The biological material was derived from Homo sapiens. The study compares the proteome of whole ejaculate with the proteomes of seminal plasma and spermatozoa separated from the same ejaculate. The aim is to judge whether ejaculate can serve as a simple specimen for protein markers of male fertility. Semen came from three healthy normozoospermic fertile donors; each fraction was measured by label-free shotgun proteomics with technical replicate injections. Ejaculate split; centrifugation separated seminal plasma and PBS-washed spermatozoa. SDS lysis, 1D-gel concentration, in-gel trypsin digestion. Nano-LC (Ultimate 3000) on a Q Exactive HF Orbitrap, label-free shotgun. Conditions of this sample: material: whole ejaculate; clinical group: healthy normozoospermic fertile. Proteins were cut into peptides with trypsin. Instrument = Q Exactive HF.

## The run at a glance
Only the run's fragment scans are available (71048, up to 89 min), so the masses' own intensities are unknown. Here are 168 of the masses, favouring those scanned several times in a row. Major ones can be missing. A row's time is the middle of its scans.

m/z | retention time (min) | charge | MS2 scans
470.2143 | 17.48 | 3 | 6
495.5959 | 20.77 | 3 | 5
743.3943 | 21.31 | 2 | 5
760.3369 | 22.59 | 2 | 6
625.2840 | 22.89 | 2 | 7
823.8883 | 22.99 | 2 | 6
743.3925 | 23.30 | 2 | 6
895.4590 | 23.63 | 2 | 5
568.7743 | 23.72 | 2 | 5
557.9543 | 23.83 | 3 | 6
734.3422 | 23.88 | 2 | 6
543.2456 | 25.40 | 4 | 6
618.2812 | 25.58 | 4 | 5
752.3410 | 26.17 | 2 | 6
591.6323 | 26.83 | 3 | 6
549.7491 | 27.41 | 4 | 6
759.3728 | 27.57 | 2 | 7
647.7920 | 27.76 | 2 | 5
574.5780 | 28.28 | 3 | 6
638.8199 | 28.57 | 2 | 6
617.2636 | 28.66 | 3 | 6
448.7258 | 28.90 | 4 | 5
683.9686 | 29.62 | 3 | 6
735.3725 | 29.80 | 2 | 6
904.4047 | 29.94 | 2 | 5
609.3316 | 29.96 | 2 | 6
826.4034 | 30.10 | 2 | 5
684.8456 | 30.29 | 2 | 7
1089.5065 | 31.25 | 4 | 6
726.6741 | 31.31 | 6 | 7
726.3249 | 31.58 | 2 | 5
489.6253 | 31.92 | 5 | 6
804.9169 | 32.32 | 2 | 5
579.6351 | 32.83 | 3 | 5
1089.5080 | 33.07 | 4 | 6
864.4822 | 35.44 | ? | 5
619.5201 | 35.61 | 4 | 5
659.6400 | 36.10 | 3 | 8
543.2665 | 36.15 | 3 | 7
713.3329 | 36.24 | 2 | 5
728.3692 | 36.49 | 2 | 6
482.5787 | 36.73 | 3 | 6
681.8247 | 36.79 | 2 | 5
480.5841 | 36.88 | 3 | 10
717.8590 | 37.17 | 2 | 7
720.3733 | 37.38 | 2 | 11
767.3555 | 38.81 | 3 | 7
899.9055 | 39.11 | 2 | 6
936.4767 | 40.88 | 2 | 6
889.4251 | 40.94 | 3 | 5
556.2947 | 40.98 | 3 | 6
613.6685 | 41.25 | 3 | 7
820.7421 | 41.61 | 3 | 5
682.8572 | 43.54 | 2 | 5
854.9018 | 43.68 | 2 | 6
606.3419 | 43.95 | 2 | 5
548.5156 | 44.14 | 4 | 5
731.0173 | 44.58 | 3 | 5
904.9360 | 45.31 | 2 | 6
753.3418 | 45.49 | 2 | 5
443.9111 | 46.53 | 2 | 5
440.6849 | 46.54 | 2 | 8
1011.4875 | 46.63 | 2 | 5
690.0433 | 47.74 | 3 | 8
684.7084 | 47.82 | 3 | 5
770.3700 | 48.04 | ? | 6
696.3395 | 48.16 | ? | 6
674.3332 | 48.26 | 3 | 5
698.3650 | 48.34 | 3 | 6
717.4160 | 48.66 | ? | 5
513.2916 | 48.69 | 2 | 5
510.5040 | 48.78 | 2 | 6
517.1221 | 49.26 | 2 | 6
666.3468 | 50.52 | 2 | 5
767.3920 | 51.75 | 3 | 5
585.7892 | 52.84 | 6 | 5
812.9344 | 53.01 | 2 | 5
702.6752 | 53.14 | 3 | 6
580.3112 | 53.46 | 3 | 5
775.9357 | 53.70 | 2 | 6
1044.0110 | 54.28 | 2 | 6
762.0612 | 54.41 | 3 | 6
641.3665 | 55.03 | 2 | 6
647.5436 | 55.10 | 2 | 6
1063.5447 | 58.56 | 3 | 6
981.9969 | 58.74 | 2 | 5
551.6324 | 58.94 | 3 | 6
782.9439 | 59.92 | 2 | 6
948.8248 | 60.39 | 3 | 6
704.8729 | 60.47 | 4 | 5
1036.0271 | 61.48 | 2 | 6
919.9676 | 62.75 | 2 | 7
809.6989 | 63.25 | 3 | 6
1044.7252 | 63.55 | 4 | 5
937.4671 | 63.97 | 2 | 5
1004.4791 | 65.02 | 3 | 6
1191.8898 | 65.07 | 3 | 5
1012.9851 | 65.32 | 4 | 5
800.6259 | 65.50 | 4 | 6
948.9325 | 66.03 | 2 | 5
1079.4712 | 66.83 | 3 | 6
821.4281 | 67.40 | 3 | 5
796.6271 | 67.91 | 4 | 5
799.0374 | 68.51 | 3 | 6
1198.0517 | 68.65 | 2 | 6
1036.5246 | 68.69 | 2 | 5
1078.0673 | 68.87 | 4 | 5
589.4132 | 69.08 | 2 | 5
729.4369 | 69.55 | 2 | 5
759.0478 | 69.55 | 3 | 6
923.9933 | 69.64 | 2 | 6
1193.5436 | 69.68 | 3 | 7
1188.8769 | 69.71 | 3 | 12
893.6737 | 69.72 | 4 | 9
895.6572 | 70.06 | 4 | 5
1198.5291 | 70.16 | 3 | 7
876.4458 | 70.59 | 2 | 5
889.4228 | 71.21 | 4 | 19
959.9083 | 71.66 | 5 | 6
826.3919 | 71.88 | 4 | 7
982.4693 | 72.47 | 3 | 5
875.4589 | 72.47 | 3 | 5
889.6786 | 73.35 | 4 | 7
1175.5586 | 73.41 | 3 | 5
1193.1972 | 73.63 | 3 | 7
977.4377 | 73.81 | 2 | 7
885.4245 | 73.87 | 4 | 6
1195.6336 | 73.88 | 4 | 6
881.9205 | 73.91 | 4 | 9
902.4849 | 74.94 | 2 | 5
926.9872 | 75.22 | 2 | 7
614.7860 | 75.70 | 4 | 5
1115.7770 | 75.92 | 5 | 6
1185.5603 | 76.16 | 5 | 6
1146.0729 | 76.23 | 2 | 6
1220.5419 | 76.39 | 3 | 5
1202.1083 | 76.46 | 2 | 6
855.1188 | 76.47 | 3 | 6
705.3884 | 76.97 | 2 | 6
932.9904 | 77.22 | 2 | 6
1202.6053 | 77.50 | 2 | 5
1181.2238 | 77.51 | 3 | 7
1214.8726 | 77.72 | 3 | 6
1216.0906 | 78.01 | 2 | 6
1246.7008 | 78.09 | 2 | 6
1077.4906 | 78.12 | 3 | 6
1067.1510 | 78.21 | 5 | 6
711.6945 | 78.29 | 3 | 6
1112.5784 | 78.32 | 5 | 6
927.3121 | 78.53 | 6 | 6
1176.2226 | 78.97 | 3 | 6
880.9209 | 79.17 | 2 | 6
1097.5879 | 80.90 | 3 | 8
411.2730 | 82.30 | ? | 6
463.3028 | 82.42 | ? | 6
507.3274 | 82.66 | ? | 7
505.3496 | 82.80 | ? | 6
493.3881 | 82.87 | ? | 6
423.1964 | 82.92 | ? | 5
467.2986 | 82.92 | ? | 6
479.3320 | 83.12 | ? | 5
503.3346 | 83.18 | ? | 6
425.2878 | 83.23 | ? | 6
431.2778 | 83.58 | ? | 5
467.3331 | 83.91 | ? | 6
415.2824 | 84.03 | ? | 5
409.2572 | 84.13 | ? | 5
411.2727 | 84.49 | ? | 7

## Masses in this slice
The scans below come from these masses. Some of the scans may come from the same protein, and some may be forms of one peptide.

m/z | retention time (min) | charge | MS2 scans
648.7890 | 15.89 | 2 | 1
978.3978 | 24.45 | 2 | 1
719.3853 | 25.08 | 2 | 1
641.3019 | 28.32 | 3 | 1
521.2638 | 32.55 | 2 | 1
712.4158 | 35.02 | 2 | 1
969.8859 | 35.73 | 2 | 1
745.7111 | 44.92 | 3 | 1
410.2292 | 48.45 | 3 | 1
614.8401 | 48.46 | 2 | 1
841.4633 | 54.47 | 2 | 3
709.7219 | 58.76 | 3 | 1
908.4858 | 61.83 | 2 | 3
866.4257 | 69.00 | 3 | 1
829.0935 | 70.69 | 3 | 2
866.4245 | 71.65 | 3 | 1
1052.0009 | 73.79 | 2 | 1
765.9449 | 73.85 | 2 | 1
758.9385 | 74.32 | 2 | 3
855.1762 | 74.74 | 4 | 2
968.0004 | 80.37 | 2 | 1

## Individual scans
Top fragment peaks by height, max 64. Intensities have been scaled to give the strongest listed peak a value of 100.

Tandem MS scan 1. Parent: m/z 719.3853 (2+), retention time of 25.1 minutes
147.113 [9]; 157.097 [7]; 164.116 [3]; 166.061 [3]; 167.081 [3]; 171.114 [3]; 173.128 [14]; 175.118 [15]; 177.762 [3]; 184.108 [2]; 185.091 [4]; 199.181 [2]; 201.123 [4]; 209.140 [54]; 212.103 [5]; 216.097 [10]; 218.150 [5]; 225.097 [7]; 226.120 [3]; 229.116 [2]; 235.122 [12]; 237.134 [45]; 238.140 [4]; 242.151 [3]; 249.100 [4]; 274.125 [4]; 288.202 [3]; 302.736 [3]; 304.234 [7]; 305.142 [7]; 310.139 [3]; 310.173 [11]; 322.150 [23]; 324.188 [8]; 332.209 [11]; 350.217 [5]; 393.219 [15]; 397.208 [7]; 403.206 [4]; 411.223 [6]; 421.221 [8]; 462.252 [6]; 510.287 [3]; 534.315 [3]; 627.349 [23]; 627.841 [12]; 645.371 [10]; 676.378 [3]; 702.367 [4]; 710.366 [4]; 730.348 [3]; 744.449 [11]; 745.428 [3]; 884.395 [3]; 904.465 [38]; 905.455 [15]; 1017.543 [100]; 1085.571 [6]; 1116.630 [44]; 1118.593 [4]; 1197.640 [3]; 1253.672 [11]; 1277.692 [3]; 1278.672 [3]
Matched peaks: 175.118 (y1 +R), 288.202 (y2 +L), 645.371 (y5 +TQQ), 744.449 (y6 +V), 904.465 (y7 +C(+57.02)), 1017.543 (y8 +L), 1116.630 (y9 +V), 1253.672 (y10 +H), 627.349 (y10++), 185.091 (b2 +SP), 322.150 (b3 +H), 421.221 (b4 +V), 397.208 (b7++ +LC(+57.02)V), 167.081 (b2-H2O), 403.206 (b4-H2O), 157.097 (a2), 710.366 (parent-H2O++), 173.128 (VT-CO internal), 201.123 (VT internal), 209.140 (HV-CO internal), 237.134 (HV internal), 242.151 (QL internal), 350.217 (HVL internal)
Top candidate: SPHVLC(+57.02)VTQQLR
Reliability: secure
Alternatives: none found
Source protein: Zona pellucida-binding protein 1 (ZPBP, Q9BS86)

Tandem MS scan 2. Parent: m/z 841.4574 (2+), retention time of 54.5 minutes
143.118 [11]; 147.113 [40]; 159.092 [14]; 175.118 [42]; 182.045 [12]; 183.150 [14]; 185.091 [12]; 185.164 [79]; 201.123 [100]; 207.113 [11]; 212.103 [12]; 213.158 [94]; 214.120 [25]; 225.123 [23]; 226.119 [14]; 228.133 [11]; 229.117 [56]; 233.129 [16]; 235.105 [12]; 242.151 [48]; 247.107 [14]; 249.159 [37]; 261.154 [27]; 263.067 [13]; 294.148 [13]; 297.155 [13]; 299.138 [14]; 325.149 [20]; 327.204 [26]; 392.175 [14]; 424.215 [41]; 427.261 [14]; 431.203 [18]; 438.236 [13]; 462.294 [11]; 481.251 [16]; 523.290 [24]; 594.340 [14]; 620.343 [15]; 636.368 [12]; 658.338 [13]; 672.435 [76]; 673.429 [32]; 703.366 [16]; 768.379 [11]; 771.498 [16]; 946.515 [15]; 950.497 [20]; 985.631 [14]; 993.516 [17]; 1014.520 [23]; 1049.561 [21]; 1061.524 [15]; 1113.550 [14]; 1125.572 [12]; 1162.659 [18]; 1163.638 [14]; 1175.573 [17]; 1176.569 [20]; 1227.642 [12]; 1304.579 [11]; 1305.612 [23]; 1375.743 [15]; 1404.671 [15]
Matched peaks: 147.113 (y1 +K), 462.294 (y4 +TTL), 672.435 (y6 +PL), 771.498 (y7 +V), 985.631 (y9 +TL), 392.175 (b3 +YLD), 249.159 (a2)
Top candidate: YLDM(+15.99)GTTLVPLTTLK
Reliability: probable
Alternatives: none found
Source protein: Leucine-rich repeat-containing protein 37A (LRRC37A, A6NMS7) (or a close relative)

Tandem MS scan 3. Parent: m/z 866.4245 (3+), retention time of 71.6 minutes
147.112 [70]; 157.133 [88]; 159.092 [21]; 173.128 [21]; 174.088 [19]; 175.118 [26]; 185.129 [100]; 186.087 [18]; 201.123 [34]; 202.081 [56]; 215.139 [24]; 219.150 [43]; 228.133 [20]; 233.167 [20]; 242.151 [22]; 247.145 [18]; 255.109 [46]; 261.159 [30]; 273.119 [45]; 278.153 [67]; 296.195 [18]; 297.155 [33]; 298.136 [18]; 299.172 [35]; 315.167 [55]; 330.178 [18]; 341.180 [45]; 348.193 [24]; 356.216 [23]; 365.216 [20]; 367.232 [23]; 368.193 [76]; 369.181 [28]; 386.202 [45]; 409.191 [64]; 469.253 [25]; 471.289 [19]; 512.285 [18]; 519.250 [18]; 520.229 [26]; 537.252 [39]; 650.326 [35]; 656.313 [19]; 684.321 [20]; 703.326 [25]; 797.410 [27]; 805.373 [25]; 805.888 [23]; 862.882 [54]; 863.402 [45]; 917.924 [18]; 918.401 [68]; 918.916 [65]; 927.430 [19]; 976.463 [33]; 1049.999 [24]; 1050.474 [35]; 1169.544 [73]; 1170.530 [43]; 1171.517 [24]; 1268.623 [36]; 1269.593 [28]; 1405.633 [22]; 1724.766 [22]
Matched peaks: 147.112 (y1 +K), 278.153 (y2 +M), 409.191 (y3 +M), 537.252 (y4 +Q), 650.326 (y5 +L), 797.410 (y6 +F), 1169.544 (y9 +NEE), 1268.623 (y10 +V), 1405.633 (y11 +H), 703.326 (y11++), 805.373 (y13++ +GF), 1724.766 (y14 +N(+0.98)), 862.882 (y14++), 976.463 (y16++ +VQ), 1049.999 (y17++ +F), 185.129 (b2 +IA), 299.172 (b3 +N), 386.202 (b4 +S), 520.229 (y4-NH3), 519.250 (y8-H2O++), 917.924 (y15-H2O++), 918.401 (y15-NH3++), 368.193 (b4-H2O), 369.181 (b4-NH3), 157.133 (a2), 173.128 (SL-CO internal), 174.088 (NS-CO internal), 186.087 (AN internal), 201.123 (SL internal), 202.081 (NS internal), 219.150 (FV-CO internal), 228.133 (VQ internal), 242.151 (LQ internal), 247.145 (FV internal), 255.109 (ANS-H2O internal), 261.159 (LF internal), 273.119 (ANS internal), 297.155 (NSL-H2O internal), 315.167 (NSL internal), 330.178 (SLF-H2O internal), 348.193 (SLF internal)
Top candidate: IANSLFVQN(+0.98)GFHVNEEFLQMMK
Reliability: probable
Alternatives: none found
Source protein: Neuroserpin (SERPINI1, Q99574)

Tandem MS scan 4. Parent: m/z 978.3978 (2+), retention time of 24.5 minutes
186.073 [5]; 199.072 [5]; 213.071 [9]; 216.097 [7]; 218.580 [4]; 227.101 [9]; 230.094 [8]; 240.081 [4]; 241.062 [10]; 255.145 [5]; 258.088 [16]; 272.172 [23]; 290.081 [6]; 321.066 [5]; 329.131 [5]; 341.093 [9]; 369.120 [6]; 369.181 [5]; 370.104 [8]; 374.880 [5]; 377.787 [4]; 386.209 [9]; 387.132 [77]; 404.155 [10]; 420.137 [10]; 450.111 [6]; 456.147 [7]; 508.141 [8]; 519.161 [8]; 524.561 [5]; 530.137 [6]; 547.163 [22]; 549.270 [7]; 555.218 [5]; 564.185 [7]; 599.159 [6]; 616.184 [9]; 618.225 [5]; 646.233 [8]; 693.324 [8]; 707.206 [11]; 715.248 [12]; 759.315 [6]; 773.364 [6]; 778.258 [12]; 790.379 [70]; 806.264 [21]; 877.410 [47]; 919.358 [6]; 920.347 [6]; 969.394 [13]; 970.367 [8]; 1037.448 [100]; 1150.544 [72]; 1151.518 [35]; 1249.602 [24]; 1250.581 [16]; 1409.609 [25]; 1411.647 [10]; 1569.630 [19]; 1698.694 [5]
Matched peaks: 272.172 (y2 +PR), 386.209 (y3 +N), 549.270 (y4 +Y), 693.324 (y6 +GS), 790.379 (y7 +P), 877.410 (y8 +S), 1037.448 (y9 +C(+57.02)), 1150.544 (y10 +I), 1249.602 (y11 +V), 1409.609 (y12 +C(+57.02)), 1569.630 (y13 +C(+57.02)), 1698.694 (y14 +E), 258.088 (b2 +C(+57.02)P), 387.132 (b3 +E), 547.163 (b4 +C(+57.02)), 707.206 (b5 +C(+57.02)), 806.264 (b6 +V), 919.358 (b7 +I), 255.145 (y2-NH3), 369.181 (y3-NH3), 773.364 (y7-NH3), 240.081 (b2-H2O), 369.120 (b3-H2O), 230.094 (a2), 969.394 (parent-H2O++), 227.101 (PE internal), 290.081 (EC(+57.02) internal), 321.066 (C(+57.02)C(+57.02) internal), 420.137 (C(+57.02)C(+57.02)V internal), 450.111 (EC(+57.02)C(+57.02) internal), 646.233 (PEC(+57.02)C(+57.02)V internal), 759.315 (PEC(+57.02)C(+57.02)VI internal)
Top candidate: C(+57.02)PEC(+57.02)C(+57.02)VIC(+57.02)SPGSYNPR
Reliability: secure
Alternatives: none found
Source protein: Zona pellucida-binding protein 1 (ZPBP, Q9BS86)

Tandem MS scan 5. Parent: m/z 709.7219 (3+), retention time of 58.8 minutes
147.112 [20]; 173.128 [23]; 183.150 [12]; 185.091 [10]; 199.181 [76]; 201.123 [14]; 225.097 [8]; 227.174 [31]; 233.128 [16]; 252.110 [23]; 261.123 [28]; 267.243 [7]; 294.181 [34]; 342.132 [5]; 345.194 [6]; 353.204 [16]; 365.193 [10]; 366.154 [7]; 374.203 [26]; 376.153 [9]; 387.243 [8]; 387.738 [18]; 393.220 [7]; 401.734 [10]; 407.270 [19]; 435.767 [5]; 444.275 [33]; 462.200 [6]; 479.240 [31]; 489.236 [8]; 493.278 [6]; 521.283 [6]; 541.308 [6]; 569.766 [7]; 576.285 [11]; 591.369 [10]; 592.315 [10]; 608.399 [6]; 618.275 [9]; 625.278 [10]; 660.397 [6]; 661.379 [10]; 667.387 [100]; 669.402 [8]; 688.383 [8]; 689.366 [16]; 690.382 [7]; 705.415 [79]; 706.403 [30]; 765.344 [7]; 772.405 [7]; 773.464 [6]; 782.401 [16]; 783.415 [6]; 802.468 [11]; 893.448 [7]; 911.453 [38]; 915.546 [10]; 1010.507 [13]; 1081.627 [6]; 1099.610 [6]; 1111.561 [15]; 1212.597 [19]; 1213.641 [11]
Matched peaks: 147.112 (y1 +K), 294.181 (y2 +F), 407.270 (y3 +L), 667.387 (y5 +PY), 782.401 (y6 +D), 911.453 (y7 +E), 1010.507 (y8 +V), 1111.561 (y9 +T), 1212.597 (y10 +T), 227.174 (b2 +LI), 591.369 (b5 +LNH), 705.415 (b6 +N), 353.204 (b6++), 802.468 (b7 +P), 401.734 (b7++), 915.546 (b8 +L), 893.448 (y7-H2O), 688.383 (b6-NH3), 393.220 (b7-NH3++), 1099.610 (b10-H2O), 199.181 (a2), 173.128 (TV-CO internal), 201.123 (TV internal), 233.128 (PY-CO internal), 252.110 (NH internal), 261.123 (PY internal), 342.132 (EDP internal), 365.193 (LNH internal), 366.154 (NHN internal), 376.153 (DPY internal), 479.240 (LNHN internal), 489.236 (DPYL internal)
Top candidate: LILNHNPLTTVEDPYLFK
Reliability: secure
Alternatives: none found
Source protein: Leucine-rich repeat-containing protein 37A (LRRC37A, A6NMS7) (or a close relative)

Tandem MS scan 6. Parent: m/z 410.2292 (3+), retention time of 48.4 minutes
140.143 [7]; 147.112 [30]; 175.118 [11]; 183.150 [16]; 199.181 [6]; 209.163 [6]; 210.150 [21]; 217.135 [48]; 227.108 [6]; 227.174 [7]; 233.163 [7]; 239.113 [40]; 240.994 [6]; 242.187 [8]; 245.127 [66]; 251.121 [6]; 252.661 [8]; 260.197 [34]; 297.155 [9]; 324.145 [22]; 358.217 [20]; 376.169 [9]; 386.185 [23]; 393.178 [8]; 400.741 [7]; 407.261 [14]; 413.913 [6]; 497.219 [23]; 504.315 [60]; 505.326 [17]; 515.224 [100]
Matched peaks: 147.112 (y1 +K), 260.197 (y2 +L), 407.261 (y3 +F), 504.315 (y4 +P), 252.661 (y4++), 239.113 (b2 +HT), 386.185 (b3 +F), 515.224 (b4 +E), 242.187 (y2-H2O), 497.219 (b4-H2O), 217.135 (PF-CO internal), 245.127 (PF internal)
Top candidate: HTFEPLPFLK
Reliability: secure
Alternatives: none found
Source protein: Leucine-rich repeat-containing protein 37A (LRRC37A, A6NMS7) (or a close relative)

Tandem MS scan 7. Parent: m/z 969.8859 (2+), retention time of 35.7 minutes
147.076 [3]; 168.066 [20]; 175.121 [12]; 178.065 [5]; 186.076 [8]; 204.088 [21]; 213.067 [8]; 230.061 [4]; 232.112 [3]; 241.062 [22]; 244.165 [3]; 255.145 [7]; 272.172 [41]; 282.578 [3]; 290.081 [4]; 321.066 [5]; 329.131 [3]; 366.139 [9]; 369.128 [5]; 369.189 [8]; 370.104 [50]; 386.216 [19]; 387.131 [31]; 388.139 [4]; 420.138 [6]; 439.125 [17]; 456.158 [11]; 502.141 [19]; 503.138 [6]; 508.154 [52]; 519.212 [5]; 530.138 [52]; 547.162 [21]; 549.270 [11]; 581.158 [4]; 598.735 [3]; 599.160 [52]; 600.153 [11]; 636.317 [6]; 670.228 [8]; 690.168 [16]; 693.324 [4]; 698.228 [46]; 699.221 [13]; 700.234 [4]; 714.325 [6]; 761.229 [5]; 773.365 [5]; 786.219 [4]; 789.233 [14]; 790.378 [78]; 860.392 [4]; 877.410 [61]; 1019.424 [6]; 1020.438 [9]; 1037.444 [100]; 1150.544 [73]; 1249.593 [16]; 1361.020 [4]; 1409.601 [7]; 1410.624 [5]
Compared with scan 4, the neutral mass is about 17.02 Da lighter. Shared peaks include that scan's y3, y4, y6, y7, y8, y9, y10 and y11. Moved by the same mass: scan 4's b2 to 241.062, b3 to 370.104, b4 to 530.138, b5 to 690.168, b6 to 789.233.
Matched peaks: 175.121 (y1 +R), 272.172 (y2 +P), 386.216 (y3 +N), 549.270 (y4 +Y), 636.317 (y5 +S), 693.324 (y6 +G), 790.378 (y7 +P), 877.410 (y8 +S), 1037.444 (y9 +C(+57.02)), 1150.544 (y10 +I), 1249.593 (y11 +V), 241.062 (b2 +C(+39.99)P), 370.104 (b3 +E), 530.138 (b4 +C(+57.02)), 690.168 (b5 +C(+57.02)), 789.233 (b6 +V), 255.145 (y2-NH3), 369.189 (y3-NH3), 773.365 (y7-NH3), 860.392 (y8-NH3), 1019.424 (y9-H2O), 1020.438 (y9-NH3), 213.067 (a2), 502.141 (a4), 290.081 (EC(+57.02) internal), 321.066 (C(+57.02)C(+57.02) internal), 387.131 (PEC(+57.02) internal), 420.138 (C(+57.02)C(+57.02)V internal), 547.162 (PEC(+57.02)C(+57.02) internal)
Top candidate: C(+39.99)PEC(+57.02)C(+57.02)VIC(+57.02)SPGSYNPR
Reliability: favoured
Alternatives: none found
Source protein: Zona pellucida-binding protein 1 (ZPBP, Q9BS86), if the peptide is right

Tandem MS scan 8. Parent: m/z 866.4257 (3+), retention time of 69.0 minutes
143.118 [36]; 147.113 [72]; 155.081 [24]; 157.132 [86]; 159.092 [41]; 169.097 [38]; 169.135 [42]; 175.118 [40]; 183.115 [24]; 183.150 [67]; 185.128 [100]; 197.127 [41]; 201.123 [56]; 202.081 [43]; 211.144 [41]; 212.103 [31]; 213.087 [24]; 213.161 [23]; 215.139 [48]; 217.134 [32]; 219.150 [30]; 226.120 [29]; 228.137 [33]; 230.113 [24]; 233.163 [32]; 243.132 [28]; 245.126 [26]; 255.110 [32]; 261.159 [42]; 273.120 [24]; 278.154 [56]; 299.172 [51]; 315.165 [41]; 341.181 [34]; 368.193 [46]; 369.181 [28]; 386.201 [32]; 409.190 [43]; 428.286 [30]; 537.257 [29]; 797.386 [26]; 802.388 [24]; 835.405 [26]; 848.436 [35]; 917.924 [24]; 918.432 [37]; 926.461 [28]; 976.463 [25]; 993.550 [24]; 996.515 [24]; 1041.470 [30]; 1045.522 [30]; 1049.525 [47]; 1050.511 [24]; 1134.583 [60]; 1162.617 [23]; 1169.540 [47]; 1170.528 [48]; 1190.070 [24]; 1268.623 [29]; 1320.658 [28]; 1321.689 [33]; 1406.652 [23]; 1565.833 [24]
Same precursor as scan 3, but 3 min earlier. Recurring here: that scan's b4, y1, y2, y3, y4, y9, y10 and y16++.
Matched peaks: 147.113 (y1 +K), 278.154 (y2 +M), 409.190 (y3 +M), 537.257 (y4 +Q), 926.461 (y7 +EFL), 1169.540 (y9 +NE), 1268.623 (y10 +V), 976.463 (y16++), 185.128 (b2 +IA), 299.172 (b3 +N), 386.201 (b4 +S), 1045.522 (b10), 917.924 (y15-H2O++), 1041.470 (y17-NH3++), 368.193 (b4-H2O), 369.181 (b4-NH3), 157.132 (a2), 255.110 (ANS-H2O internal), 273.120 (ANS internal), 315.165 (NSL internal), 918.432 (y15-H2O++ isotope)
Top candidate: IANSLFVQN(+0.98)GFHVNEEFLQMMK
Reliability: favoured
Alternatives: IANSLFVQNGFHVN(+0.98)EEFLQMMK (outside chance); IANSLFVQ(+0.98)NGFHVNEEFLQMMK (outside chance)
Source protein: Neuroserpin (SERPINI1, Q99574)

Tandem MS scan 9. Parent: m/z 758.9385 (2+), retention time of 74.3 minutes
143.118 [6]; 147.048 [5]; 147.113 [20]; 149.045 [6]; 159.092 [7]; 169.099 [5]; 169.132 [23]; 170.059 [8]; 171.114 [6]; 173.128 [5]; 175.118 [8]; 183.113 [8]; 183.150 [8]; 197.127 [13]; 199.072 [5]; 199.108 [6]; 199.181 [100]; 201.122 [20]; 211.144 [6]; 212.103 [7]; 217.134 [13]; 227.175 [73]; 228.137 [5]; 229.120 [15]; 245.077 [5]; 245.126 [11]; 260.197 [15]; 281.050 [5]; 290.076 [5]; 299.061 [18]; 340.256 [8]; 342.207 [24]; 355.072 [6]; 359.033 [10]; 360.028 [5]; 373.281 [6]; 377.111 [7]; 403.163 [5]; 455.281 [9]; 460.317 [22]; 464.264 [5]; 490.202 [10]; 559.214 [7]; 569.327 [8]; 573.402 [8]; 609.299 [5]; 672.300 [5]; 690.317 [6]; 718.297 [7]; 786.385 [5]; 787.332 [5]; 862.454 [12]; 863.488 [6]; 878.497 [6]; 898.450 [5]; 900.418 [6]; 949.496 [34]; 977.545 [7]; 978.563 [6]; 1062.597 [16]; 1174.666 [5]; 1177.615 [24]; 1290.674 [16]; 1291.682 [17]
Matched peaks: 147.113 (y1 +K), 260.197 (y2 +L), 373.281 (y3 +L), 460.317 (y4 +S), 573.402 (y5 +I), 862.454 (y7 +C(+57.02)E), 949.496 (y8 +S), 1062.597 (y9 +L), 1177.615 (y10 +D), 1290.674 (y11 +L), 227.175 (b2 +LL), 340.256 (b3 +L), 455.281 (b4 +D), 199.181 (a2), 173.128 (LS-CO internal), 183.113 (LS-H2O internal), 201.122 (LS internal), 229.120 (LD internal), 377.111 (SC(+57.02)E internal), 403.163 (C(+57.02)EI internal), 1291.682 (y11 isotope)
Top candidate: LLLDLSC(+57.02)EISLLK
Reliability: secure
Alternatives: none found
Source protein: Zona pellucida-binding protein 1 (ZPBP, Q9BS86)

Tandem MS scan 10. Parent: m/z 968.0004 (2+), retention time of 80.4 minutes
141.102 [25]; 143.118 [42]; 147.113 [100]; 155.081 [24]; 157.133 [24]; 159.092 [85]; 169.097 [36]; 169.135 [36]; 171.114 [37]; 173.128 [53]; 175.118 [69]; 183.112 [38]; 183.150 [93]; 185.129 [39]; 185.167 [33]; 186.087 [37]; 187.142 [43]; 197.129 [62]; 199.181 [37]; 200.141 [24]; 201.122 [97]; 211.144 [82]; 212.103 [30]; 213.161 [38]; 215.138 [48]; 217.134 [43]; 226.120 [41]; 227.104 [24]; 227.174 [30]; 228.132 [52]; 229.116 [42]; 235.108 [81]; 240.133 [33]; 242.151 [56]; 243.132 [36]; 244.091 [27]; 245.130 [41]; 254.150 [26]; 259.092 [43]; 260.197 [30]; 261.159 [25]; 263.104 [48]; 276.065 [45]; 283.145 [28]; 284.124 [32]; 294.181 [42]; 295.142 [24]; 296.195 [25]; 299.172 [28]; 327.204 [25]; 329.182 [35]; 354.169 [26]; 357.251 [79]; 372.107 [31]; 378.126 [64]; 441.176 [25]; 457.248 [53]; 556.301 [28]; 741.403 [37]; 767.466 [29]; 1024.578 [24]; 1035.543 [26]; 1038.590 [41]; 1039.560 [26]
Matched peaks: 147.113 (y1 +K), 294.181 (y2 +F), 457.248 (y3 +Y), 741.403 (y6 +NAV), 1038.590 (y9 +ALI), 263.104 (b2 +DF), 378.126 (b3 +D), 235.108 (a2)
Top candidate: DFDAATYLALINAVYFK
Reliability: probable
Alternatives: none found
Source protein: Neuroserpin (SERPINI1, Q99574)

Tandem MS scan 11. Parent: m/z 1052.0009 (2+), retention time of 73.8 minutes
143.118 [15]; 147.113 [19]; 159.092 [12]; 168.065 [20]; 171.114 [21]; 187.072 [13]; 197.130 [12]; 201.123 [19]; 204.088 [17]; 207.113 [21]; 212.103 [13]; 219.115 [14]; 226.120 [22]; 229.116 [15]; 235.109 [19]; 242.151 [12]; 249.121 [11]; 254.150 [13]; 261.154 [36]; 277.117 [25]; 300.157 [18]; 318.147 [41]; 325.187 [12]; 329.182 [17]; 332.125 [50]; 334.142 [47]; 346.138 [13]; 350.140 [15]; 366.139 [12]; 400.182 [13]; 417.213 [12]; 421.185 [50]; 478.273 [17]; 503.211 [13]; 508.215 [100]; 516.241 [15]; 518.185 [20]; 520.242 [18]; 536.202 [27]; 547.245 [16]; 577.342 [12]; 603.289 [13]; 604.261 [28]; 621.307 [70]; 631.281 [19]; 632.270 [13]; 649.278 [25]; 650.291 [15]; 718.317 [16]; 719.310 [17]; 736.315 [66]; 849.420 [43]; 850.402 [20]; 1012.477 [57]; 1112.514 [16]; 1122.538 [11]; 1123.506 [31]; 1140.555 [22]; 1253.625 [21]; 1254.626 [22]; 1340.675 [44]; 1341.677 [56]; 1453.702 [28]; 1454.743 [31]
Matched peaks: 147.113 (y1 +K), 261.154 (y2 +N), 421.185 (y3 +C(+57.02)), 508.215 (y4 +S), 621.307 (y5 +L), 736.315 (y6 +D), 849.420 (y7 +L), 1012.477 (y8 +Y), 1140.555 (y9 +Q), 1340.675 (y11 +SL), 350.140 (b3 +DSF), 536.202 (b5 +EG), 649.278 (b6 +L), 1253.625 (b11), 603.289 (y5-H2O), 718.317 (y6-H2O), 719.310 (y6-NH3), 1122.538 (y9-H2O), 1123.506 (y9-NH3), 332.125 (b3-H2O), 518.185 (b5-H2O), 631.281 (b6-H2O), 143.118 (GL-CO internal), 171.114 (GL internal), 187.072 (EG internal), 201.123 (LS internal), 207.113 (SF-CO internal), 235.109 (SF internal), 242.151 (LQ internal), 277.117 (FE internal), 300.157 (EGL internal), 329.182 (SLQ internal), 334.142 (FEG internal), 520.242 (QYLD internal), 1254.626 (b11 isotope), 1341.677 (y11 isotope)
Top candidate: DSFEGLLSLQYLDLSC(+57.02)NK selected as M+1
Reliability: uncertain
Alternatives: none found
Source protein: Leucine-rich repeat-containing protein 37A (LRRC37A, A6NMS7) (or a close relative), if the peptide is right

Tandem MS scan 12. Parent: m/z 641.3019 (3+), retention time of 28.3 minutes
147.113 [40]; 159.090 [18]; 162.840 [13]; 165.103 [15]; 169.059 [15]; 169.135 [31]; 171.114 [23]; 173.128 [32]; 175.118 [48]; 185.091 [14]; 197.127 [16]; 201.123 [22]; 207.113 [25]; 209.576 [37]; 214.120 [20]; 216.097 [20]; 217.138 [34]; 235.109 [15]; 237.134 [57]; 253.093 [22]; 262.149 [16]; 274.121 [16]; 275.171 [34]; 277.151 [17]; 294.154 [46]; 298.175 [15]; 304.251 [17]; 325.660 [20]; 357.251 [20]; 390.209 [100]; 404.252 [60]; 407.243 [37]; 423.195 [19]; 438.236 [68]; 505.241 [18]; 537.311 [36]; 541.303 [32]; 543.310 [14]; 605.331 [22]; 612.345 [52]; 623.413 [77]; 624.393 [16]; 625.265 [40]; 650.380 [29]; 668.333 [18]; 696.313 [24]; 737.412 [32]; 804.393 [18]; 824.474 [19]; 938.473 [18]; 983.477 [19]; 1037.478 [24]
Matched peaks: 147.113 (y1 +K), 275.171 (y3 +GA), 438.236 (y4 +Y), 537.311 (y5 +V), 650.380 (y6 +L), 737.412 (y7 +S), 423.195 (b4), 696.313 (b6 +C(+57.02)L), 201.123 (y2-NH3)
Top candidate: DGIHC(+57.02)LQC(+57.02)NSSLVYGAK
Reliability: secure
Alternatives: none found
Source protein: Zona pellucida-binding protein 1 (ZPBP, Q9BS86)

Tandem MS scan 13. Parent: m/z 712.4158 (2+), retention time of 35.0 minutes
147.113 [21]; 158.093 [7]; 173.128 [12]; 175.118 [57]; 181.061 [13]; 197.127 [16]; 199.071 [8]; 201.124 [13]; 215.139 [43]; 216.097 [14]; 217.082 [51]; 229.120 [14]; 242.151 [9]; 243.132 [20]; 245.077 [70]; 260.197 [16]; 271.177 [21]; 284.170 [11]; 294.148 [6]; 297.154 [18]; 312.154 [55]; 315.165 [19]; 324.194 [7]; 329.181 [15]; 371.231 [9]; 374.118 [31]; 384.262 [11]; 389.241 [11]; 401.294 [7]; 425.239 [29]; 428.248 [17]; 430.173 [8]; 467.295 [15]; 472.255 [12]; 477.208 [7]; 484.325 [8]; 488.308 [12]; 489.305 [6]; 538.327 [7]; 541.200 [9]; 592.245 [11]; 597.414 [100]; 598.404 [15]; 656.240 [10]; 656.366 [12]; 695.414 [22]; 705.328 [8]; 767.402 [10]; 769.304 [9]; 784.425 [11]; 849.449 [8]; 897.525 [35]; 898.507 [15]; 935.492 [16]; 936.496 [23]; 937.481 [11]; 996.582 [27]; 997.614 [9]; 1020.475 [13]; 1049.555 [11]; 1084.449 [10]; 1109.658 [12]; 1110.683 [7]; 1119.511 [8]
Matched peaks: 147.113 (y1 +K), 284.170 (y2 +H), 472.255 (y4 +ST), 656.366 (y6 +AI), 784.425 (y7 +Q), 897.525 (y8 +L), 996.582 (y9 +V), 1109.658 (y10 +L), 315.165 (b3 +VSQ), 428.248 (b4 +L), 767.402 (y7-NH3), 297.154 (b3-H2O)
Top candidate: VSQLVLQAISTHK
Reliability: secure
Alternatives: none found
Source protein: Testis-specific H1 histone (H1-7, Q75WM6)

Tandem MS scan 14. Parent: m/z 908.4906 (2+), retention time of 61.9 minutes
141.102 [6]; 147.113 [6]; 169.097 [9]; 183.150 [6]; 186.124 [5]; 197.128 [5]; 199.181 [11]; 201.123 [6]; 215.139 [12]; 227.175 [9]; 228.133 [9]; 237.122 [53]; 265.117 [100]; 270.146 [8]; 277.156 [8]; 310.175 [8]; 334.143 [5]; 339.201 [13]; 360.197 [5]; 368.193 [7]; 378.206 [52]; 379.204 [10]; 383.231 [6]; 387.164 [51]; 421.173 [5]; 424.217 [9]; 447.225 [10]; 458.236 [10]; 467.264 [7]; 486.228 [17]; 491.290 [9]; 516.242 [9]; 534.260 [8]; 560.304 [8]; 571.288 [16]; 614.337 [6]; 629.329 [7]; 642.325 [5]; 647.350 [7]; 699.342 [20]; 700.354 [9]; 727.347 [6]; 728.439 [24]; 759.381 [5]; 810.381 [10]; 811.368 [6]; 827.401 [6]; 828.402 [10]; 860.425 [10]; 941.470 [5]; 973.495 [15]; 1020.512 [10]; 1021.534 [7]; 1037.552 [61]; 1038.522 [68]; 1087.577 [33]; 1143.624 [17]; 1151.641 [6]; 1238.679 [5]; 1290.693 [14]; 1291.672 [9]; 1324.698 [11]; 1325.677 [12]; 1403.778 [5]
Matched peaks: 759.381 (y8), 860.425 (y9 +T), 1143.624 (y12 +GIL), 1290.693 (y13 +F), 1403.778 (y14 +L), 228.133 (b2 +VQ)
Top candidate: VQGQLFGILTAAAQEGGR
Reliability: probable
Alternatives: none found
Source protein: Mitochondria-eating protein (SPATA18, Q8TC71)

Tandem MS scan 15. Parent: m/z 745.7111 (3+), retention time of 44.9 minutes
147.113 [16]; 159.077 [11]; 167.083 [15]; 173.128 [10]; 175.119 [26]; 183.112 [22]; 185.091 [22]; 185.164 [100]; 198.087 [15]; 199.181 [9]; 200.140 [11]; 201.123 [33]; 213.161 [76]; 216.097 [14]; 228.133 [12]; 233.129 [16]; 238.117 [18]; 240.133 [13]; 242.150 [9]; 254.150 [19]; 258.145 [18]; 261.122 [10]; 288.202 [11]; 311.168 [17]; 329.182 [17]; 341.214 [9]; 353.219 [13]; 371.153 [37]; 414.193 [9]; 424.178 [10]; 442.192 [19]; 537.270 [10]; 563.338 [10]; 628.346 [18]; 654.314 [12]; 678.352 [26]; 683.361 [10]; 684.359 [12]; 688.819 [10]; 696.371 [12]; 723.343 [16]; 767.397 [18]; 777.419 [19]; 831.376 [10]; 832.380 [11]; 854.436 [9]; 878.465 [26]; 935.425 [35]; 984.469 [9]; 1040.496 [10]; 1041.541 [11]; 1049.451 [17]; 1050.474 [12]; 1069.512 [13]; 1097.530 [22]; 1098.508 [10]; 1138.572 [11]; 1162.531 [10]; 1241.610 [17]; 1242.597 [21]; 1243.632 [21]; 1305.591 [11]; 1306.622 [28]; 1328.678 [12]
Matched peaks: 175.119 (y1 +R), 563.338 (y4 +FLQ), 678.352 (y5 +D), 777.419 (y6 +V), 878.465 (y7 +T), 1041.541 (y8 +Y), 1138.572 (y9 +P), 696.371 (b6), 767.397 (b7 +A), 854.436 (b8 +S), 1040.496 (b10 +EG), 1097.530 (b11 +G)
Top candidate: ERPELAASEGGPYTVDFLQR
Reliability: probable
Alternatives: none found
Source protein: Speriolin (SPATC1, Q76KD6)

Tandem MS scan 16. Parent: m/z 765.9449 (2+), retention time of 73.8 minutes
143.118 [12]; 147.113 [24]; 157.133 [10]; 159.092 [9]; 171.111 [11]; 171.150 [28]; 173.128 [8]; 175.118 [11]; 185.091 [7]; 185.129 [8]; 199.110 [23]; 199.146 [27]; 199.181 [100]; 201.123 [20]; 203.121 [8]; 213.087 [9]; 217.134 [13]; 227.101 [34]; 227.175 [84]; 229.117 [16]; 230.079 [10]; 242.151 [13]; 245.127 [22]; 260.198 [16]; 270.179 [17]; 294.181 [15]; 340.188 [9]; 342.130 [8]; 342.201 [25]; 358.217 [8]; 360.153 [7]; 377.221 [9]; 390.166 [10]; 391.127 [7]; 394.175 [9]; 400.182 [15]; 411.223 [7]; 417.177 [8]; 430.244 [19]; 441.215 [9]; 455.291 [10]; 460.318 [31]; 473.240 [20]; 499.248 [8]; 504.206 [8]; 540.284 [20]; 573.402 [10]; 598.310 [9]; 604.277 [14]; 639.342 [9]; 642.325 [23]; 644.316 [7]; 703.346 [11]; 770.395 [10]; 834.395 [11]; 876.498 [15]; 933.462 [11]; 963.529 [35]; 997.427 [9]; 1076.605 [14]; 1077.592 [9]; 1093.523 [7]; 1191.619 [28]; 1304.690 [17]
Relative to scan 9, this peptide measures about 14.01 Da heavier. Recurring here: that scan's b2, b4, y1, y2, y4 and y5. Moved by the same mass: that scan's y8 to 963.529, y9 to 1076.605, y10 to 1191.619, y11 to 1304.690.
Matched peaks: 147.113 (y1 +K), 260.198 (y2 +L), 460.318 (y4 +SL), 573.402 (y5 +I), 876.498 (y7 +C(+71.04)E), 963.529 (y8 +S), 1076.605 (y9 +L), 1191.619 (y10 +D), 1304.690 (y11 +L), 227.175 (b2 +LL), 455.291 (b4 +LD), 199.181 (a2), 342.201 (LLD internal), 391.127 (SC(+71.04)E internal)
Top candidate: LLLDLSC(+71.04)EISLLK
Reliability: favoured
Alternatives: none found
Source protein: Zona pellucida-binding protein 1 (ZPBP, Q9BS86), if the peptide is right

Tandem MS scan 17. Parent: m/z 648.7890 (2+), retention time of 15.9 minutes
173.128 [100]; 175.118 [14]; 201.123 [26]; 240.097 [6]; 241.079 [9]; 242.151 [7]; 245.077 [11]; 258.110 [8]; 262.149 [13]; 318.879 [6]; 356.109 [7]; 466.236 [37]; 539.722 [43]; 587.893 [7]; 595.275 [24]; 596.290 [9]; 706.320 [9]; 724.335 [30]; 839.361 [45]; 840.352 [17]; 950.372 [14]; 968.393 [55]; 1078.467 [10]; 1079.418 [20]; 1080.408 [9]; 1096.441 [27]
Matched peaks: 175.118 (y1 +R), 262.149 (y2 +S), 466.236 (y4 +GF), 595.275 (y5 +E), 724.335 (y6 +E), 839.361 (y7 +D), 968.393 (y8 +E), 1096.441 (y9 +Q), 201.123 (b2 +SL), 706.320 (y6-H2O), 950.372 (y8-H2O), 1079.418 (y9-NH3), 539.722 (y9-H2O++), 173.128 (a2), 242.151 (LQ internal), 245.077 (ED internal)
Top candidate: SLQEDEEGFSR
Reliability: secure
Alternatives: none found
Source protein: Leucine-rich repeat-containing protein 37A (LRRC37A, A6NMS7) (or a close relative)

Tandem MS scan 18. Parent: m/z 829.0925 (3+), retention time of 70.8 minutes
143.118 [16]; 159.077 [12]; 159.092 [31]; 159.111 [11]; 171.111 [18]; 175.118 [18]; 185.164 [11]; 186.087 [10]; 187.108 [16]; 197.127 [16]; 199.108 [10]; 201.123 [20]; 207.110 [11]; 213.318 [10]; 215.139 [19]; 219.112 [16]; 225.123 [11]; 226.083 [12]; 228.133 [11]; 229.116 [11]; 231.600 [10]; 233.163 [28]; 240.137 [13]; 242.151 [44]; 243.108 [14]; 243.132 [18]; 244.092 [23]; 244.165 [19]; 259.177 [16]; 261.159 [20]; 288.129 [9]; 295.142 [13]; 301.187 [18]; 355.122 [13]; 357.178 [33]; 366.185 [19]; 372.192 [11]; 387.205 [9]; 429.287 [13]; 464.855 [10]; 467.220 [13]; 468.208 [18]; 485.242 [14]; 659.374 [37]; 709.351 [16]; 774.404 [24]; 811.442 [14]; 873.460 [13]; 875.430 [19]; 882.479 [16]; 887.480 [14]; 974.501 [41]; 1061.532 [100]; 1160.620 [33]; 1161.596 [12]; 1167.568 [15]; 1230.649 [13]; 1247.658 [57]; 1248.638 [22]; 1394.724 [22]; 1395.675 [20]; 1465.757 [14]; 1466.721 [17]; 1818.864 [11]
Matched peaks: 244.165 (y2 +PK), 301.187 (y3 +G), 429.287 (y4 +K), 659.374 (y6 +TE), 774.404 (y7 +D), 887.480 (y8 +L), 974.501 (y9 +S), 1061.532 (y10 +S), 1160.620 (y11 +V), 1247.658 (y12 +S), 1394.724 (y13 +F), 1465.757 (y14 +A), 242.151 (b3 +AGL), 873.460 (b8), 467.220 (b5-NH3), 709.351 (b7-NH3), 357.178 (NEL internal), 366.185 (FFA internal)
Top candidate: AGLQNELFFAFSVSSLDTEKGPK
Reliability: secure
Alternatives: none found
Source protein: Zona pellucida-binding protein 1 (ZPBP, Q9BS86)

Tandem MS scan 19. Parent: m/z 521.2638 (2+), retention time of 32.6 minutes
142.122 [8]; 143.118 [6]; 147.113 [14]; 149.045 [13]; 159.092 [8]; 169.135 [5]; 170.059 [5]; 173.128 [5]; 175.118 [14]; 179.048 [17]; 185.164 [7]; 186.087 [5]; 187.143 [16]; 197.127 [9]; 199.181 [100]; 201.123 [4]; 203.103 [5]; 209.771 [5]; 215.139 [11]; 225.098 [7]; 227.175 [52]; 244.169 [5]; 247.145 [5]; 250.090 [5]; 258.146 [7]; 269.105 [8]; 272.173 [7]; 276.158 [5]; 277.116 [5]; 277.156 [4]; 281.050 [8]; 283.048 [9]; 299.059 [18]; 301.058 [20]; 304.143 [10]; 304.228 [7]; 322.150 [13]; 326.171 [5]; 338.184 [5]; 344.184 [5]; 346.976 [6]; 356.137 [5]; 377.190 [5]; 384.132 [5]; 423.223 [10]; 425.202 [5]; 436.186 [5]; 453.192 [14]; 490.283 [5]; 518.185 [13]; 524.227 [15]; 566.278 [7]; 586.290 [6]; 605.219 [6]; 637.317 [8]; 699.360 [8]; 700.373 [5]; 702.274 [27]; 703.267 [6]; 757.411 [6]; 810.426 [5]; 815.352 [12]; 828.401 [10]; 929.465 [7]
Matched peaks: 179.048 (y1 +C(+57.02)), 250.090 (y2 +A), 518.185 (y4 +HM), 605.219 (y5 +S), 702.274 (y6 +P), 815.352 (y7 +L), 227.175 (b2 +LI), 199.181 (a2), 304.143 (PSH-H2O internal), 322.150 (PSH internal), 356.137 (SHM internal), 453.192 (PSHM internal), 524.227 (PSHMA internal)
Top candidate: LILPSHMAC(+57.02)
Reliability: secure
Alternatives: none found
Source protein: Leucine-rich repeat-containing protein 37A (LRRC37A, A6NMS7) (or a close relative)

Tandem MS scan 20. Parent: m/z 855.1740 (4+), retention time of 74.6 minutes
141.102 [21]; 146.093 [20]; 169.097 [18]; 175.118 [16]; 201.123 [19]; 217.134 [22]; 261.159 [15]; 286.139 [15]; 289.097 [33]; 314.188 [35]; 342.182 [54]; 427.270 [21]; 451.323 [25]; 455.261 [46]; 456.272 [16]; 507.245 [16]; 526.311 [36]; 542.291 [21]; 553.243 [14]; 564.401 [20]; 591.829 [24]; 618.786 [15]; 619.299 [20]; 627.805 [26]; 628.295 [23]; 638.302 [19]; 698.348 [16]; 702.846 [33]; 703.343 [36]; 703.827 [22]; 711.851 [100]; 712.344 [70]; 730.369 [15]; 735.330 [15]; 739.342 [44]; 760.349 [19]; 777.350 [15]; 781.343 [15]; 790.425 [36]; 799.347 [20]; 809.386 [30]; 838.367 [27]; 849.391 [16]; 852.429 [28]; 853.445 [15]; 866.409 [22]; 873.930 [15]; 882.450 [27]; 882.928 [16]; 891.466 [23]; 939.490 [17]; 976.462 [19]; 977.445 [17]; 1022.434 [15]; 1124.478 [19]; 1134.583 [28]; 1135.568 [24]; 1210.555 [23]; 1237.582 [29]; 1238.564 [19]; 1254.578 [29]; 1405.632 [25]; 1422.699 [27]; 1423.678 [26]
Matched peaks: 712.344 (y7), 809.386 (y8 +P), 866.409 (y9 +G), 1210.555 (y12 +TDQ), 289.097 (b2 +QC(+57.02)), 799.347 (b6), 1254.578 (b11), 627.805 (b11++), 1422.699 (b13 +PA), 711.851 (b13++), 882.450 (b16++ +PPF), 286.139 (y3-NH3), 638.302 (y6-NH3), 849.391 (y9-NH3), 976.462 (y10-H2O), 977.445 (y10-NH3), 781.343 (b6-H2O), 1124.478 (b10-NH3), 1237.582 (b11-NH3), 618.786 (b11-H2O++), 619.299 (b11-NH3++), 1405.632 (b13-NH3), 702.846 (b13-H2O++), 703.343 (b13-NH3++), 873.930 (b16-NH3++), 141.102 (PA-CO internal), 169.097 (PA internal), 342.182 (PPF internal)
Top candidate: QC(+57.02)PLYHPSSALPAPPFIAFITDQGPGHQSNVA
Reliability: probable
Alternatives: none found
Source protein: Sialate O-acetylesterase (SIAE, Q9HAT2)

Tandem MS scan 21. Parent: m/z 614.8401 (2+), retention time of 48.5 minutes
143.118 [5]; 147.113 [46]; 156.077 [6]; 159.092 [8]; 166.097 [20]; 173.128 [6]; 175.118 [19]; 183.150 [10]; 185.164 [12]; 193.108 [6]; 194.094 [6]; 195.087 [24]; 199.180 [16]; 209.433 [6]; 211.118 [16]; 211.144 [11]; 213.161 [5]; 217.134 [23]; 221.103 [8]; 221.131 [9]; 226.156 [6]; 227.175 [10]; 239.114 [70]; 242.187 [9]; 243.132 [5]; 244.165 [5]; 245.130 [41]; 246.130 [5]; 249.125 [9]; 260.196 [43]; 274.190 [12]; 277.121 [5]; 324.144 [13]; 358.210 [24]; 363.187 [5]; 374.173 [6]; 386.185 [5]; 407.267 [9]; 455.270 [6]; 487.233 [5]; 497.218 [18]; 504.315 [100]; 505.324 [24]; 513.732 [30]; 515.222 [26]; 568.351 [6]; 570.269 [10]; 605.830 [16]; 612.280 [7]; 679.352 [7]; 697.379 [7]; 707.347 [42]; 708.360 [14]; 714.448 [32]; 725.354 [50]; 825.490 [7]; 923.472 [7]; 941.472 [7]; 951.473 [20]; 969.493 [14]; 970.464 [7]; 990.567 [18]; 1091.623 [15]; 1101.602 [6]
Same neutral mass as scan 6, at another charge and at about the same time. Shared peaks include that scan's b2, b3, b4, y1, y2, y3 and y4.
Matched peaks: 147.113 (y1 +K), 260.196 (y2 +L), 407.267 (y3 +F), 504.315 (y4 +P), 714.448 (y6 +PL), 990.567 (y8 +FE), 1091.623 (y9 +T), 239.114 (b2 +HT), 386.185 (b3 +F), 515.222 (b4 +E), 612.280 (b5 +P), 725.354 (b6 +L), 363.187 (b6++), 969.493 (b8 +PF), 242.187 (y2-H2O), 825.490 (y7-H2O), 221.103 (b2-H2O), 497.218 (b4-H2O), 707.347 (b6-H2O), 951.473 (b8-H2O), 211.118 (a2), 487.233 (a4), 605.830 (parent-H2O++), 183.150 (PL-CO internal), 211.144 (PL internal), 217.134 (PF-CO internal), 221.131 (TF-CO internal), 245.130 (PF internal), 249.125 (TF internal), 358.210 (LPF internal), 374.173 (FEP internal), 568.351 (PLPFL internal)
Top candidate: HTFEPLPFLK
Reliability: secure
Alternatives: none found
Source protein: Leucine-rich repeat-containing protein 37A (LRRC37A, A6NMS7) (or a close relative)

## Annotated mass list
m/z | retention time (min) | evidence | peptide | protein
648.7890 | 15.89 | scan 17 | SLQEDEEGFSR | LRRC37A (or a close relative)
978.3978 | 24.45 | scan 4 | C(+57.02)PEC(+57.02)C(+57.02)VIC(+57.02)SPGSYNPR | ZPBP
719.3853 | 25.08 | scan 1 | SPHVLC(+57.02)VTQQLR | ZPBP
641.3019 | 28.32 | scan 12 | DGIHC(+57.02)LQC(+57.02)NSSLVYGAK | ZPBP
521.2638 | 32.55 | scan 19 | LILPSHMAC(+57.02) | LRRC37A (or a close relative)
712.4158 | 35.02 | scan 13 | VSQLVLQAISTHK | H1-7
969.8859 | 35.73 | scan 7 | C(+39.99)PEC(+57.02)C(+57.02)VIC(+57.02)SPGSYNPR (uncertain) | ZPBP, if the peptide is right
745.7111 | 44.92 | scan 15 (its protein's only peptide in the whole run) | ERPELAASEGGPYTVDFLQR | SPATC1 (rests on one peptide)
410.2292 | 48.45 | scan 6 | HTFEPLPFLK | LRRC37A (or a close relative)
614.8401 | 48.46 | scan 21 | HTFEPLPFLK | LRRC37A (or a close relative)
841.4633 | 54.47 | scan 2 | YLDM(+15.99)GTTLVPLTTLK | LRRC37A (or a close relative)
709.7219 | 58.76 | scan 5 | LILNHNPLTTVEDPYLFK | LRRC37A (or a close relative)
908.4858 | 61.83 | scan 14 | VQGQLFGILTAAAQEGGR | SPATA18
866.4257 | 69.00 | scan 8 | IANSLFVQN(+0.98)GFHVNEEFLQMMK (uncertain) | SERPINI1
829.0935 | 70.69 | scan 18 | AGLQNELFFAFSVSSLDTEKGPK | ZPBP
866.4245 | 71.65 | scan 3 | IANSLFVQN(+0.98)GFHVNEEFLQMMK | SERPINI1
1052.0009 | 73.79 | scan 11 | DSFEGLLSLQYLDLSC(+57.02)NK selected as M+1 (uncertain) | LRRC37A (or a close relative), if the peptide is right
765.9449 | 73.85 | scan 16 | LLLDLSC(+71.04)EISLLK (uncertain) | ZPBP, if the peptide is right
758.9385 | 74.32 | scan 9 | LLLDLSC(+57.02)EISLLK | ZPBP
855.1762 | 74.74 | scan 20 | QC(+57.02)PLYHPSSALPAPPFIAFITDQGPGHQSNVA | SIAE
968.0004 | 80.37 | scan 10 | DFDAATYLALINAVYFK | SERPINI1

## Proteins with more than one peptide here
- Scans 1, 4, 9, 12 and 18: 5 peptides of Zona pellucida-binding protein 1 (ZPBP, Q9BS86). These scans cover residues 80-91, 201-213, 224-246 and 316-348 of its 351 residues. Scans 7 and 16 may belong here too.
- Scans 2, 5, 6, 17, 19 and 21: 5 peptides of Leucine-rich repeat-containing protein 37A (LRRC37A, A6NMS7). These scans cover residues 931-940, 969-986, 992-1006, 1018-1026 and 1610-1620 of its 1700 residues. Each could also come from a close relative. Scan 11 may belong here too.
- Scans 3, 8 and 10: 2 peptides of Neuroserpin (SERPINI1, Q99574). These scans cover residues 108-129 and 171-187 of its 410 residues.